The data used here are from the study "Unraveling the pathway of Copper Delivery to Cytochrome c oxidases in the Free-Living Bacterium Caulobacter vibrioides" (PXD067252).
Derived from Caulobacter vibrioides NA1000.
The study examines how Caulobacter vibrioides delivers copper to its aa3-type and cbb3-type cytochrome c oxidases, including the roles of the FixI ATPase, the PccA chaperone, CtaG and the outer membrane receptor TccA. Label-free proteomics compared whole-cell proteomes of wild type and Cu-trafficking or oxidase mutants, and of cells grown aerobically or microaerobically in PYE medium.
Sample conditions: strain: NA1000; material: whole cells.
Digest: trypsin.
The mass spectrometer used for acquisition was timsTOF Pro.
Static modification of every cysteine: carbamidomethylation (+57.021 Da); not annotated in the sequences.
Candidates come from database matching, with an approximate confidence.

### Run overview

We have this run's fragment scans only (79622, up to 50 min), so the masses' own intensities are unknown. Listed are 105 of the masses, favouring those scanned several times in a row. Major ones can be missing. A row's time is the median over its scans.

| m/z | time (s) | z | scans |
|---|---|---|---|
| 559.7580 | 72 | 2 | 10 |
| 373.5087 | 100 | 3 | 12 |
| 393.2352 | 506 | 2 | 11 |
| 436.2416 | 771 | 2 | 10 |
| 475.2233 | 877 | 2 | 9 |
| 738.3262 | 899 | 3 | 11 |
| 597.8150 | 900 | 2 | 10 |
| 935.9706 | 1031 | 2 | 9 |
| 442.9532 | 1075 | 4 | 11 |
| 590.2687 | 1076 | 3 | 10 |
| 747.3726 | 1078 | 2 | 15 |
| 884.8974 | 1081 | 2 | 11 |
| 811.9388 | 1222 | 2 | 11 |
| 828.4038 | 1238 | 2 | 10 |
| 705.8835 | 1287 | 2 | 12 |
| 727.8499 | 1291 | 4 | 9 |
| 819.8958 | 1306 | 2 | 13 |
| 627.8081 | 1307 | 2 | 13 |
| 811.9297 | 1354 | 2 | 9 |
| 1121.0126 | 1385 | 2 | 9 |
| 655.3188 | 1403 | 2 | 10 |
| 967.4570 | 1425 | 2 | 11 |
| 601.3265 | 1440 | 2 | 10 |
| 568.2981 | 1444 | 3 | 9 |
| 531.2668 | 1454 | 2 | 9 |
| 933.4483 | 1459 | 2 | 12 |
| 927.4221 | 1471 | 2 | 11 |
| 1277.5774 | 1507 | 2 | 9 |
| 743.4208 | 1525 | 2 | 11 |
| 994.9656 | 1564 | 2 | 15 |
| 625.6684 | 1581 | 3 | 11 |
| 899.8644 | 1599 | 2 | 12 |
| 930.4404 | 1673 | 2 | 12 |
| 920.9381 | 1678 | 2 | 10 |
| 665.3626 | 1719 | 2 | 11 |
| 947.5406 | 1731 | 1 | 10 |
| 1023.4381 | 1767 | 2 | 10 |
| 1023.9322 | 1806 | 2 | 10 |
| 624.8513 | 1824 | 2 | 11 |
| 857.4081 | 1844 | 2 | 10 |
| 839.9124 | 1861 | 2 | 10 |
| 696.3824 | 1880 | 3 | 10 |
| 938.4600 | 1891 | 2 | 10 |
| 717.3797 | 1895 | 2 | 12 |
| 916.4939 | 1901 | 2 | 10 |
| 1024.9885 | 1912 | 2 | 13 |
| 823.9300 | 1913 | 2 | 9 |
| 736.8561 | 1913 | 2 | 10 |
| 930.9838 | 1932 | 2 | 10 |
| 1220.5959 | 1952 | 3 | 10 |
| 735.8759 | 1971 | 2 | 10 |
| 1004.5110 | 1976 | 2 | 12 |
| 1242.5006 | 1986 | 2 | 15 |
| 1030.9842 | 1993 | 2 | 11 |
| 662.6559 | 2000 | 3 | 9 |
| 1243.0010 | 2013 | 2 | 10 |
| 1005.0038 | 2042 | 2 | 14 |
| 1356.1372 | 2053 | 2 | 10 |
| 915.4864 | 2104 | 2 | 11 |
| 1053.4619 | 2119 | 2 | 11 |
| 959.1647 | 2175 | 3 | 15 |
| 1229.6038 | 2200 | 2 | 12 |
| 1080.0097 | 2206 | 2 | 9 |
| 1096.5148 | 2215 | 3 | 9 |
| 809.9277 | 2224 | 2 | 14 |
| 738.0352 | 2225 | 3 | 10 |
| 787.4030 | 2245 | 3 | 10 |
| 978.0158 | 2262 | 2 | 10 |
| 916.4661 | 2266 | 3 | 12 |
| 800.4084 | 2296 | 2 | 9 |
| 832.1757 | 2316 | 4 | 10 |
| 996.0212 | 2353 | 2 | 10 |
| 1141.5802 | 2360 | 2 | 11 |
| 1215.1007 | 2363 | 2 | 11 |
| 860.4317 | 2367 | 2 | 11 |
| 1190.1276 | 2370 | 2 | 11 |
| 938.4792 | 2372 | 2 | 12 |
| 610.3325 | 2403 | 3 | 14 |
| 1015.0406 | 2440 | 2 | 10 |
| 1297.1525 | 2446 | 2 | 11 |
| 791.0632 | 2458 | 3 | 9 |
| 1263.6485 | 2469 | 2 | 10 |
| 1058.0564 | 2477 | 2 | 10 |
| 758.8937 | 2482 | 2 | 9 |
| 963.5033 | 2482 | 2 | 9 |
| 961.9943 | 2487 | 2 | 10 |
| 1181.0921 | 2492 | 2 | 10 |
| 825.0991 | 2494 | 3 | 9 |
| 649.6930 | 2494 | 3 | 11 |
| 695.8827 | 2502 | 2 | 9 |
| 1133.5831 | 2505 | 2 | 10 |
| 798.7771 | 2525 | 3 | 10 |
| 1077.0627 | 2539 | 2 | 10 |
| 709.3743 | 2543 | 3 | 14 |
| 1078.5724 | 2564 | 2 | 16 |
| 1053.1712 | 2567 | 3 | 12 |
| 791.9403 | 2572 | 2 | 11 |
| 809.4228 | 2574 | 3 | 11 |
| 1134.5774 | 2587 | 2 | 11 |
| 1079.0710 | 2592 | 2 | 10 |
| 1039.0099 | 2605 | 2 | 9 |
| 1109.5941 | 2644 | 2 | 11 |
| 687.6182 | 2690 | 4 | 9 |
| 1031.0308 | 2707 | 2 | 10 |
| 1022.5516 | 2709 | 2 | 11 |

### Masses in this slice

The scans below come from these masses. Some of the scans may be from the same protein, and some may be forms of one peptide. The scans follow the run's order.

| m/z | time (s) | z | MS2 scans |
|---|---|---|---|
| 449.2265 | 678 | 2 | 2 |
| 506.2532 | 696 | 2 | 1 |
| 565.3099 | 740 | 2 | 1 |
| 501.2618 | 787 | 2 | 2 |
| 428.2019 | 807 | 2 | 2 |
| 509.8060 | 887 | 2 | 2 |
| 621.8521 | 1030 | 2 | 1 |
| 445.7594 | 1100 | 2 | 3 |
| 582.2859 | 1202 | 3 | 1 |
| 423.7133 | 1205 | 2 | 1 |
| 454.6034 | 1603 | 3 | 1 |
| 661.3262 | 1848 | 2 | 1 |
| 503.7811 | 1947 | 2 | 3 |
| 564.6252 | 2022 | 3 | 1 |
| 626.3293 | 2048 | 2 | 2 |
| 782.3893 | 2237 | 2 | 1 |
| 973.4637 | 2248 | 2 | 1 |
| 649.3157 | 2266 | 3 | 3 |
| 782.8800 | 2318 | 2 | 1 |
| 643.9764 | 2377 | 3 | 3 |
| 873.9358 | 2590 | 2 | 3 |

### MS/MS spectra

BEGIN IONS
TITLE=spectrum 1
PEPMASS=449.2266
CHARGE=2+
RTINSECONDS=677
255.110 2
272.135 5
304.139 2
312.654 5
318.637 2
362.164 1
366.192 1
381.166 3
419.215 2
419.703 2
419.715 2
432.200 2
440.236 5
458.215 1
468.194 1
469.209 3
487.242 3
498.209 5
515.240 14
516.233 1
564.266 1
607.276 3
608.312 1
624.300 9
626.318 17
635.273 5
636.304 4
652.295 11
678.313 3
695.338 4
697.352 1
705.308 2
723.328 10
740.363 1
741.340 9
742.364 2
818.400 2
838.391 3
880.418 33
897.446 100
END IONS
Plausible peptides:
#1 RDWGHAR | 0.99
From: GDP-mannose 4,6-dehydratase (gmd, A0A0H3C5Y5)
Assigned peaks: 897.446 parent; 626.318 y5; 515.240 b4; 652.295 b5; 723.328 b6; 741.340 y6; 624.300 a5; 498.209 b4-17; 440.236 y4; 272.135 b2; 635.273 b5-17; 695.338 a6; 487.242 a4; 381.166 internal WGH; 255.110 b2-17; 705.308 b6-18; 458.215 b3; 366.192 y3-17; 362.164 b6^2

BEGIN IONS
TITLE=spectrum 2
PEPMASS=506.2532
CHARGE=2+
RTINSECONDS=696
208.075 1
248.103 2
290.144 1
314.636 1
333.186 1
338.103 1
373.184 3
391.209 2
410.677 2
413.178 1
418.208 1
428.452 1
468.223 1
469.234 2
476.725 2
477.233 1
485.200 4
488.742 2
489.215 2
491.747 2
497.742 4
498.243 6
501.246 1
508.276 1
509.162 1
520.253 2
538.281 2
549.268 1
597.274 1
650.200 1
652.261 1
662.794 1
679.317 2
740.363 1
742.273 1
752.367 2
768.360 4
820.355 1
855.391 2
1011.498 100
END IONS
Plausible peptides:
#1 RSSSFNTGR | 0.90
From: GDP-mannose 4,6-dehydratase (gmd, A0A0H3C5Y5)
Assigned peaks: 1011.498 parent; 768.360 y7; 497.742 parent-17^2; 855.391 y8; 410.677 b8-17^2; 679.317 b6; 820.355 b8-17; 418.208 b4; 333.186 y3

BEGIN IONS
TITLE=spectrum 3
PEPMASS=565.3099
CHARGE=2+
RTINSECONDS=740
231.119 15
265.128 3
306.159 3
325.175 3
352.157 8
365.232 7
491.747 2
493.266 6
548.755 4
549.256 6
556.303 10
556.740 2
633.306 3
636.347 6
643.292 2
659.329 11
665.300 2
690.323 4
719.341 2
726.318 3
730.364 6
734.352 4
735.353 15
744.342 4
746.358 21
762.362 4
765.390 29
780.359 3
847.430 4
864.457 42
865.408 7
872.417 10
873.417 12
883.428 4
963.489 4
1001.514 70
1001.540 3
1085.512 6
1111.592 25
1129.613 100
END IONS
Plausible peptides:
#1 KHVEFREGK | 0.99
From: Large ribosomal subunit protein bL33 (rpmG, B8GZL9)
Assigned peaks: 1129.613 parent; 1001.514 y8; 864.457 y7; 765.390 y6; 556.303 parent-18^2; 365.232 b3; 636.347 y5; 847.430 y7-17

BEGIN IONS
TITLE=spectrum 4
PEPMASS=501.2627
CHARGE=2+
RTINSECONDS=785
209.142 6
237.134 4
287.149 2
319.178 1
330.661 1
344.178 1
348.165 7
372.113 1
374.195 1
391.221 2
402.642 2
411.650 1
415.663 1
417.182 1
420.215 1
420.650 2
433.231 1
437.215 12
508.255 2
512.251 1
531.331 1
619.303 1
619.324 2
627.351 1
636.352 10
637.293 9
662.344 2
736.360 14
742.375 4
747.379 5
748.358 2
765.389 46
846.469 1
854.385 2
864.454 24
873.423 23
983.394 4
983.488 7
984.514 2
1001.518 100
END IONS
Relative to scan 3, the neutral mass is about 128.09 Da lighter. Recurring here: scan 3's y5, y6 and y7. Shifted by that mass: scan 3's b3 to 237.134 (b2 here).
Plausible peptides:
#1 HVEFREGK | 0.90
From: Large ribosomal subunit protein bL33 (rpmG, B8GZL9)
Assigned peaks: 1001.518 parent; 765.389 y6; 864.454 y7; 636.352 y5; 348.165 b3-18; 209.142 a2; 747.379 y6-18; 237.134 b2; 748.358 y6-17; 619.324 y5-17; 374.195 y6-18^2

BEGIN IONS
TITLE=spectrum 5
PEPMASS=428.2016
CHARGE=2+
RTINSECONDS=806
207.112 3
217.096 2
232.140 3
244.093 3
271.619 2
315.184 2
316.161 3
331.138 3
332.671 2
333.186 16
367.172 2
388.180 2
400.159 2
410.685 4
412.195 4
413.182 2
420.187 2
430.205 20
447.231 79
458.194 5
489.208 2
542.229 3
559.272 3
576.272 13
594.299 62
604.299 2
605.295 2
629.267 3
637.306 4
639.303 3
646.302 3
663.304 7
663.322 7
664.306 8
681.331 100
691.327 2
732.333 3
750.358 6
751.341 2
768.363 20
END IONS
Plausible peptides:
#1 SSSFNTGR | 0.99
From: GDP-mannose 4,6-dehydratase (gmd, A0A0H3C5Y5)
Assigned peaks: 681.331 y6; 447.231 y4; 594.299 y5; 430.205 y4-17; 768.363 y7; 333.186 y3; 664.306 y6-17; 663.322 y6-18; 750.358 y7-18; 244.093 b3-18; 316.161 y3-17; 232.140 y2; 420.187 internal FNTG; 751.341 y7-17

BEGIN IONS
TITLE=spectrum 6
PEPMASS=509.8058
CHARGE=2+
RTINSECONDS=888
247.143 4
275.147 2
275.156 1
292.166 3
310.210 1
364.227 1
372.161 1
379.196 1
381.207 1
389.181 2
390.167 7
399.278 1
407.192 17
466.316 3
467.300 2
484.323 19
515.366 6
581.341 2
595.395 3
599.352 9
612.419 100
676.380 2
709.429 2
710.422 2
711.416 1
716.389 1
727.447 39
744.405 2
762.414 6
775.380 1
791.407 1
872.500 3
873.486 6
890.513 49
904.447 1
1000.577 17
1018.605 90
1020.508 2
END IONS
Plausible peptides:
#1 KYDPVIRK | 0.99
From: Large ribosomal subunit protein bL33 (rpmG, B8GZL9)
Assigned peaks: 612.419 y5; 1018.605 parent; 890.513 y7; 727.447 y6; 407.192 b3; 390.167 b3-17; 873.486 y7-17; 515.366 y4; 872.500 b7; 466.316 internal PVIR; 595.395 y5-17; 292.166 b2; 389.181 b3-18; 710.422 y6-17; 379.196 a3; 364.227 y6^2; 310.210 internal PVI

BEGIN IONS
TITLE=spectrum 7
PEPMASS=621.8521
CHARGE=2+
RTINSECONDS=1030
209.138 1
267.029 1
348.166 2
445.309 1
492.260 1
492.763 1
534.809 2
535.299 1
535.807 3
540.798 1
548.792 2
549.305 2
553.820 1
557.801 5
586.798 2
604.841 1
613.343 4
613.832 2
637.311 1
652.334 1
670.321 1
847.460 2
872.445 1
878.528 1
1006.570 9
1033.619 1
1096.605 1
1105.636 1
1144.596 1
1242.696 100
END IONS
Plausible peptides:
#1 HVEFREGKIK | 0.90
From: Large ribosomal subunit protein bL33 (rpmG, B8GZL9)
Assigned peaks: 1242.696 parent; 1006.570 y8; 613.343 parent-17^2; 348.166 b3-18; 548.792 b9^2; 1105.636 y9; 209.138 a2; 492.763 b8^2 M+1; 445.309 y4; 492.260 b8^2; 1096.605 b9

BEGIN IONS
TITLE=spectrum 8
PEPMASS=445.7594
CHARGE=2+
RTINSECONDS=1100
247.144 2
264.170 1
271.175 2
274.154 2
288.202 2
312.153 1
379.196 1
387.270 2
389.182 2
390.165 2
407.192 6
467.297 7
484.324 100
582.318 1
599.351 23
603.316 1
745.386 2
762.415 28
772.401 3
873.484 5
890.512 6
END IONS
Against scan 6, the neutral mass is about 128.09 Da lighter. Recurring here: scan 6's b3. Moved by the same mass: that scan's y4 to 387.270 (y3 here), y5 to 484.324 (y4 here), y6 to 599.351 (y5 here), y7 to 762.415 (y6 here).
Plausible peptides:
#1 KYDPVIR | 0.99
From: Large ribosomal subunit protein bL33 (rpmG, B8GZL9)
Assigned peaks: 484.324 y4; 762.415 y6; 599.351 y5; 467.297 y4-17; 890.512 parent; 407.192 b3; 390.165 b3-17; 387.270 y3; 389.182 b3-18; 274.154 b2-18; 288.202 y2; 745.386 y6-17; 271.175 y2-17; 582.318 y5-17; 603.316 b5; 312.153 internal DPV; 264.170 a2; 379.196 a3

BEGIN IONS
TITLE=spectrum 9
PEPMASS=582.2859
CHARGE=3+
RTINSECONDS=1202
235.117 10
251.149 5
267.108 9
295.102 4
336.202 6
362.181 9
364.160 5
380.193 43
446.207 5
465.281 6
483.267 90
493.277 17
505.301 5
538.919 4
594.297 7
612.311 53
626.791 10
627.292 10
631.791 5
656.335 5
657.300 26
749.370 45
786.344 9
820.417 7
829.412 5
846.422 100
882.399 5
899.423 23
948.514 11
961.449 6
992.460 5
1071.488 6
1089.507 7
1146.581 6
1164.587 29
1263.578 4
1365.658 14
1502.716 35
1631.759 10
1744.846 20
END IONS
Plausible peptides:
#1 IEHIYQDPHEPNPR | 0.99
From: GDP-mannose 4,6-dehydratase (gmd, A0A0H3C5Y5)
Assigned peaks: 846.422 y7; 483.267 y4; 612.311 y5; 749.370 y6; 380.193 b3; 1502.716 y12; 899.423 b7; 1744.846 parent; 493.277 b4; 1365.658 y11; 627.292 y10^2 M+1; 235.117 internal PH; 1631.759 y13; 626.791 y10^2; 267.108 internal EH; 362.181 b3-18; 594.297 y5-18; 1089.507 y9; 1071.488 y9-18; 465.281 a4; 961.449 y8; 251.149 internal HI; 631.791 b10^2; 364.160 internal PHE; 656.335 b5; 882.399 b7-17

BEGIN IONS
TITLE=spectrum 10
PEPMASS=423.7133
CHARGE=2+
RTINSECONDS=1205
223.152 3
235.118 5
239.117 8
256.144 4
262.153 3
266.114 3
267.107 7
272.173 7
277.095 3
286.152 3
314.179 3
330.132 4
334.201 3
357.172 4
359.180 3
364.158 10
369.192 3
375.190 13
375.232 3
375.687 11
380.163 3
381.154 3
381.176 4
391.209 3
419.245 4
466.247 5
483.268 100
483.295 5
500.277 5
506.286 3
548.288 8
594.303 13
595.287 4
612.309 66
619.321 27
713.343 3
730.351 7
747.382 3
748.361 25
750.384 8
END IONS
Plausible peptides:
#1 PHEPNPR | 0.95
From: GDP-mannose 4,6-dehydratase (gmd, A0A0H3C5Y5)
Assigned peaks: 483.268 y4; 612.309 y5; 375.190 y6^2; 594.303 y5-18; 364.158 b3; 267.107 internal HE; 272.173 y2; 466.247 y4-17; 235.118 b2; 595.287 y5-17; 369.192 y3-17

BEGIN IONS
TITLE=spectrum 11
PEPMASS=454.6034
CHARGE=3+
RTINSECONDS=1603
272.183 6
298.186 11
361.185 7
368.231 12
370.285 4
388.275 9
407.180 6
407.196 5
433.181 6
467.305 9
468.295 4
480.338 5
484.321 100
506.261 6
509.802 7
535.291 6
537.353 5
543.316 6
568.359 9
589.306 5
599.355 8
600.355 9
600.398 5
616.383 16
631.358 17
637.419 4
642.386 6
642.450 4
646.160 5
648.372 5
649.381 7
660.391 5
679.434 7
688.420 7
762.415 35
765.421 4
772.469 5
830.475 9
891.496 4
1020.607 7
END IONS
Compared with scan 8, the neutral mass is about 471.28 Da heavier. Recurring here: scan 8's y4, y5 and y6.
Plausible peptides:
#1 MVLKKYDPVIR | 0.90
From: Large ribosomal subunit protein bL33 (rpmG, B8GZL9)
Assigned peaks: 484.321 y4; 762.415 y6; 467.305 y4-17; 599.355 y5; 509.802 y8^2; 535.291 internal KKYD; 407.196 internal KYD; 600.398 b5

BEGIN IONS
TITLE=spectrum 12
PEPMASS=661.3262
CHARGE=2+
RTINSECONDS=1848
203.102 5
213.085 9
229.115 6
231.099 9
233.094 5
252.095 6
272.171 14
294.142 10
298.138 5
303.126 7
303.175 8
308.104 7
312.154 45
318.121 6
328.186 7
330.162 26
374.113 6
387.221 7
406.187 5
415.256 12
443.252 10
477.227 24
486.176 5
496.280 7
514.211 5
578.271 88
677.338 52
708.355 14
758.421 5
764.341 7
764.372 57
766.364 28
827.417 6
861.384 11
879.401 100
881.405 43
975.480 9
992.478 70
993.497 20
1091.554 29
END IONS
Plausible peptides:
#1 ETVIDSVTAACR | 0.99
From: Cytosolic protein (CCNA_01219, A0A0H3C6T2)
Assigned peaks: 879.401 y8; 578.271 y5; 992.478 y9; 764.372 y7; 677.338 y6; 312.154 b3-18; 1091.554 y10; 330.162 b3; 477.227 y4; 415.256 a4; 861.384 y8-18; 443.252 b4; 231.099 b2; 213.085 b2-18; 328.186 internal VID; 318.121 y2-17; 827.417 b8-18; 406.187 y3; 203.102 a2

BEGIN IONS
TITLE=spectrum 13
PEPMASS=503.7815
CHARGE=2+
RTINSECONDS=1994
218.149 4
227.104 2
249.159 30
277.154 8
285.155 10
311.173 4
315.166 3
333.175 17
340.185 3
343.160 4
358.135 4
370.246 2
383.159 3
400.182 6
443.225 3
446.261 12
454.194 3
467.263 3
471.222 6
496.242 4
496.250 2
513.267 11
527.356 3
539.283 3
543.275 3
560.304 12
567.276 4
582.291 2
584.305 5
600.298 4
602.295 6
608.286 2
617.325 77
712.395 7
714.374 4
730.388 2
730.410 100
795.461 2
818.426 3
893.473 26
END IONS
Plausible peptides:
#1 LYLGNLDAK | 0.99
From: GDP-mannose 4,6-dehydratase (gmd, A0A0H3C5Y5)
Assigned peaks: 730.410 y7; 617.325 y6; 249.159 a2; 893.473 y8; 333.175 y3; 446.261 y4; 560.304 y5; 285.155 internal LGN; 277.154 b2; 712.395 y7-18; 400.182 internal GNLD; 218.149 y2; 600.298 y6-17; 343.160 internal NLD; 543.275 y5-17; 315.166 y3-18

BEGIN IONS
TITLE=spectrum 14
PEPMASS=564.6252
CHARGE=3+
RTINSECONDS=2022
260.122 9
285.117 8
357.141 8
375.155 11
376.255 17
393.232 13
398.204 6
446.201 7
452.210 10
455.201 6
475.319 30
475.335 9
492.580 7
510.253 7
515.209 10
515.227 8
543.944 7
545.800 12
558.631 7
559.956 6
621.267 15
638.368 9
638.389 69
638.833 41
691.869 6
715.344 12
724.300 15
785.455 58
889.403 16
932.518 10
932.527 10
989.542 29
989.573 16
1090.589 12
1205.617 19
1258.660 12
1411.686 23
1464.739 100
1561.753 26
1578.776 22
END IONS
Plausible peptides:
#1 LNSTADTGFFYVTKK | 0.99
From: Large ribosomal subunit protein bL33 (rpmG, B8GZL9)
Assigned peaks: 1464.739 y13; 638.389 y5; 785.455 y6; 638.833 y11^2; 475.319 y4; 989.542 y8; 1561.753 y14-17; 1578.776 y14; 1205.617 y10; 376.255 y3; 889.403 b9-18; 393.232 y6^2; 1258.660 y11-18; 1090.589 y9; 545.800 y9^2; 932.527 y7; 260.122 internal STA; 515.227 internal GFFY; 558.631 parent-18^3; 398.204 b4-18

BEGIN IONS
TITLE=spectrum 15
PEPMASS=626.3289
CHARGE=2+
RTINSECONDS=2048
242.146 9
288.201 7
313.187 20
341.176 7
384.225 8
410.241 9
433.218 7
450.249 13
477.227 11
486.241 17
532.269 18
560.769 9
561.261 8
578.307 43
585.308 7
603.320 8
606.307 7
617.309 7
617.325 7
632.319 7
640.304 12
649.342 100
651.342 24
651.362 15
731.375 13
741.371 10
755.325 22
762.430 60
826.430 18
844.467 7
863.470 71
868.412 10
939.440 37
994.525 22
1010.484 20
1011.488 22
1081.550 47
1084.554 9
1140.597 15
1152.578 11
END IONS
Plausible peptides:
#1 VASMTLAQFQR | 0.99
From: Cytosolic protein (CCNA_01219, A0A0H3C6T2)
Assigned peaks: 649.342 y5; 863.470 y7; 762.430 y6; 1081.550 y9; 578.307 y4; 994.525 y8; 313.187 internal LAQ; 532.269 y9-18^2; 450.249 y3; 1152.578 y10; 603.320 b6; 632.319 y5-17; 617.325 parent-18^2; 433.218 y3-17; 585.308 b6-18

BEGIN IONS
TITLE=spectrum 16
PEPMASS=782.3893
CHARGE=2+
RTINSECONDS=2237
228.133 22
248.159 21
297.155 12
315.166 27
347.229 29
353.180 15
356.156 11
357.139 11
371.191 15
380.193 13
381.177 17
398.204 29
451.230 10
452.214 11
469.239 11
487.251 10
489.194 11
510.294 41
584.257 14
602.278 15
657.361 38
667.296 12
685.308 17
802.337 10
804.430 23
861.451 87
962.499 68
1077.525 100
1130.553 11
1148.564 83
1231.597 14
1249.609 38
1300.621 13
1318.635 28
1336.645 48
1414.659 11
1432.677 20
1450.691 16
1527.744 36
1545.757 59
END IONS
Compared with scan 14, this peptide measures about 128.09 Da lighter. Moved by the same mass: scan 14's y3 to 248.159 (y2 here), y4 to 347.229 (y3 here), y5 to 510.294 (y4 here), y6 to 657.361 (y5 here), y7 to 804.430 (y6 here).
Plausible peptides:
#1 LNSTADTGFFYVTK | 0.99
From: Large ribosomal subunit protein bL33 (rpmG, B8GZL9)
Assigned peaks: 1077.525 y9; 861.451 y7; 1148.564 y10; 962.499 y8; 1336.645 y12; 510.294 y4; 1249.609 y11; 657.361 y5; 347.229 y3; 398.204 b4-18; 1318.635 y12-18; 315.166 b3; 804.430 y6; 228.133 b2; 248.159 y2; 1432.677 y13-18; 685.308 b7-18; 1450.691 y13; 602.278 b6; 1231.597 y11-18; 297.155 b3-18; 1130.553 y10-18; 469.239 b5-18; 487.251 b5

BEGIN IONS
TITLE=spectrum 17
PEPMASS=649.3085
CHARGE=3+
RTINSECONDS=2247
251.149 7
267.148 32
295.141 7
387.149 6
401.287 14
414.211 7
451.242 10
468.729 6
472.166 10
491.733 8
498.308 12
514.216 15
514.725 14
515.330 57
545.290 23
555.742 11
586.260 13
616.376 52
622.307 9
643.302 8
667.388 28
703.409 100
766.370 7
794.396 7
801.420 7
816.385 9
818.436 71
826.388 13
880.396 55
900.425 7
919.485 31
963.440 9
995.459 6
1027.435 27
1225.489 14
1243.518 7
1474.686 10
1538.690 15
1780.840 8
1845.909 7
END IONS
Plausible peptides:
#1 FFLHYGDM(+15.99)TDSTNLIR | 0.99
From: GDP-mannose 4,6-dehydratase (gmd, A0A0H3C5Y5)
Assigned peaks: 703.409 y6; 818.436 y7; 515.330 y4; 880.396 b7; 616.376 y5; 267.148 a2; 919.485 y8; 1027.435 b8; 545.290 b4; 1538.690 y13; 514.216 b8^2; 401.287 y3; 1225.489 b10-18; 826.388 y14^2; 498.308 y4-17; 555.742 b9-18^2; 451.242 y8-18^2; 1474.686 y13-64; 963.440 b8-64; 1780.840 y15-18; 643.302 parent-18^3; 295.141 b2; 1243.518 b10; 251.149 internal LH; 794.396 y14-64^2; 414.211 internal LHY

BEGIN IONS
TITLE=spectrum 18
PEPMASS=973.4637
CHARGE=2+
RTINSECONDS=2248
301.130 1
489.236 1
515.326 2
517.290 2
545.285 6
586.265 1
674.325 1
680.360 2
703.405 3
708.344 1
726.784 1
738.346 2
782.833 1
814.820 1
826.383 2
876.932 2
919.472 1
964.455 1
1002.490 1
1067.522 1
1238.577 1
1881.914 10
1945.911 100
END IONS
Same neutral mass as scan 17, at another charge and at about the same time. Shared peaks include scan 17's b4, y4, y6, y8 and y14^2.
Plausible peptides:
#1 FFLHYGDM(+15.99)TDSTNLIR | 0.90
From: GDP-mannose 4,6-dehydratase (gmd, A0A0H3C5Y5)
Assigned peaks: 545.285 b4; 703.405 y6; 517.290 a4; 515.326 y4; 826.383 y14^2; 708.344 b5; 964.455 parent-18^2; 919.472 y8

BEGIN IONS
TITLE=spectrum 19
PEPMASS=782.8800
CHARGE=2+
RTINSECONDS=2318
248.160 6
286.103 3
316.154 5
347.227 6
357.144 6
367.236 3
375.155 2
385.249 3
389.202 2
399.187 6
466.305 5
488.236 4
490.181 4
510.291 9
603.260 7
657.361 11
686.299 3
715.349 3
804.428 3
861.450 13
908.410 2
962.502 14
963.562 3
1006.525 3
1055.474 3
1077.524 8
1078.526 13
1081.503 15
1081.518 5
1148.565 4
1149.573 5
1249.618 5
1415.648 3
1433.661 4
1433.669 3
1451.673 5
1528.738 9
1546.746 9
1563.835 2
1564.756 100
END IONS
Against scan 16, this peptide measures about 0.98 Da heavier. The peaks in common include scan 16's y4, y5, y6, y7, y8, y9, y10 and y11. Moved by the same mass: scan 16's b3 to 316.154, b5 to 488.236, b6 to 603.260, y13 to 1451.673.
Plausible peptides:
#1 LN(+0.98)STADTGFFYVTK | 0.98
From: Large ribosomal subunit protein bL33 (rpmG, B8GZL9)
Assigned peaks: 1564.756 parent; 962.502 y8; 861.450 y7; 657.361 y5; 510.291 y4; 1077.524 y9; 603.260 b6; 248.160 y2; 399.187 b4-18; 347.227 y3; 1249.618 y11; 1451.673 y13; 1149.573 y10 M+1; 316.154 b3; 488.236 b5; 1433.661 y13-18; 1148.565 y10; 804.428 y6; 1055.474 b10; 686.299 b7-18; 908.410 b9

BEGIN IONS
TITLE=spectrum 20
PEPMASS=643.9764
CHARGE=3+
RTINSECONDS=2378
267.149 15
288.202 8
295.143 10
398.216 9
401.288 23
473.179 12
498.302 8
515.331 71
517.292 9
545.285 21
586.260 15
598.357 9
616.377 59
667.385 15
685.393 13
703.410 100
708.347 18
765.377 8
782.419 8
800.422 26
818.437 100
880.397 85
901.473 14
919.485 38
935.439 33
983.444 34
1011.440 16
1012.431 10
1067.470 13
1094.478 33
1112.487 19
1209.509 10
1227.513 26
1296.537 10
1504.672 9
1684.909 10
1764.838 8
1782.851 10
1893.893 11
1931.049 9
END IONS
Relative to scan 17, the neutral mass is about 16.00 Da lighter. Shared peaks include that scan's b4, b7, y3, y4, y5, y6, y7 and y8. Moved by the same mass: that scan's b8 to 1011.440, b10 to 1227.513.
Plausible peptides:
#1 FFLHYGDMTDSTNLIR | 0.99
From: GDP-mannose 4,6-dehydratase (gmd, A0A0H3C5Y5)
Assigned peaks: 703.410 y6; 818.437 y7; 880.397 b7; 515.331 y4; 616.377 y5; 919.485 y8; 983.444 a8; 1094.478 b9-18; 1227.513 b10; 800.422 y7-18; 401.288 y3; 545.285 b4; 1112.487 b9; 708.347 b5; 1011.440 b8; 267.149 a2; 901.473 y8-18; 685.393 y6-18; 473.179 internal HYGD; 1209.509 b10-18; 1296.537 b11-18; 1782.851 y15; 295.143 b2; 517.292 a4; 398.216 internal FLH; 1504.672 y13-18; 765.377 b6; 1764.838 y15-18; 288.202 y2; 498.302 y4-17

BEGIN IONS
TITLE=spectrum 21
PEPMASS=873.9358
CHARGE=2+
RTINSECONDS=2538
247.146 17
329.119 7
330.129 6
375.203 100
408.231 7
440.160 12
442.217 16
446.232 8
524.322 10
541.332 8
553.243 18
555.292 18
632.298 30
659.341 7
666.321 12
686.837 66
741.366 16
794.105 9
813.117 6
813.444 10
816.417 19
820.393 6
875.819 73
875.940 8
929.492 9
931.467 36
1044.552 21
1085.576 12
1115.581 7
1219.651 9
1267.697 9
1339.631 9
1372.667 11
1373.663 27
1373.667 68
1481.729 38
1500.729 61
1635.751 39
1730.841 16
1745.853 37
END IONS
Plausible peptides:
#1 FVQPCALIWADEAAR | 0.99
From: Cytosolic protein (CCNA_01219, A0A0H3C6T2)
Assigned peaks: 375.203 b3; 686.837 y12^2; 1500.729 y13; 931.467 y8; 632.298 b5; 1044.552 y9; 816.417 b7; 247.146 b2; 1372.667 y12; 929.492 b8; 446.232 y4; 1115.581 b9

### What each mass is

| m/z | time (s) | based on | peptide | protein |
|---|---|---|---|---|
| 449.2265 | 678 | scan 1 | RDWGHAR | gmd |
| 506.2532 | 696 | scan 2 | RSSSFNTGR | gmd |
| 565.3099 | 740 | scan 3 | KHVEFREGK | rpmG |
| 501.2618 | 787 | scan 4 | HVEFREGK | rpmG |
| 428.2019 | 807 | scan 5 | SSSFNTGR | gmd |
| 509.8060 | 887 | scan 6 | KYDPVIRK | rpmG |
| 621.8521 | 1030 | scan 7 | HVEFREGKIK | rpmG |
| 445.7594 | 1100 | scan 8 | KYDPVIR | rpmG |
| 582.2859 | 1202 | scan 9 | IEHIYQDPHEPNPR | gmd |
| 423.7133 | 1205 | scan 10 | PHEPNPR | gmd |
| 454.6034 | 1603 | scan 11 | MVLKKYDPVIR | rpmG |
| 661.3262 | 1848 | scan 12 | ETVIDSVTAACR | Cytosolic protein (A0A0H3C6T2) |
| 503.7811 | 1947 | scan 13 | LYLGNLDAK | gmd |
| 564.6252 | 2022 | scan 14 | LNSTADTGFFYVTKK | rpmG |
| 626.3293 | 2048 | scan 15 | VASMTLAQFQR | Cytosolic protein (A0A0H3C6T2) |
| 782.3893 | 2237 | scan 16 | LNSTADTGFFYVTK | rpmG |
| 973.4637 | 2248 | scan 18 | FFLHYGDM(+15.99)TDSTNLIR | gmd |
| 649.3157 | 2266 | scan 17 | FFLHYGDM(+15.99)TDSTNLIR | gmd |
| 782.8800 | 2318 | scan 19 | LN(+0.98)STADTGFFYVTK | rpmG |
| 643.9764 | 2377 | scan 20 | FFLHYGDMTDSTNLIR | gmd |
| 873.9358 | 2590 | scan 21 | FVQPCALIWADEAAR | Cytosolic protein (A0A0H3C6T2) |

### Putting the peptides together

- Scans 1, 2, 5, 9, 10, 13, 17, 18 and 20: 7 peptides of GDP-mannose 4,6-dehydratase (gmd, A0A0H3C5Y5). These scans cover residues 40-78 and 221-236 of its 358 residues.
- Scans 3, 4, 6, 7, 8, 11, 14, 16 and 19: 8 peptides of Large ribosomal subunit protein bL33 (rpmG, B8GZL9). These scans cover residues 11-25 and 34-55 of its 55 residues.
- Scans 12, 15 and 21: 3 peptides of Cytosolic protein (CCNA_01219, A0A0H3C6T2). These scans cover residues 94-104 and 119-145 of its 293 residues.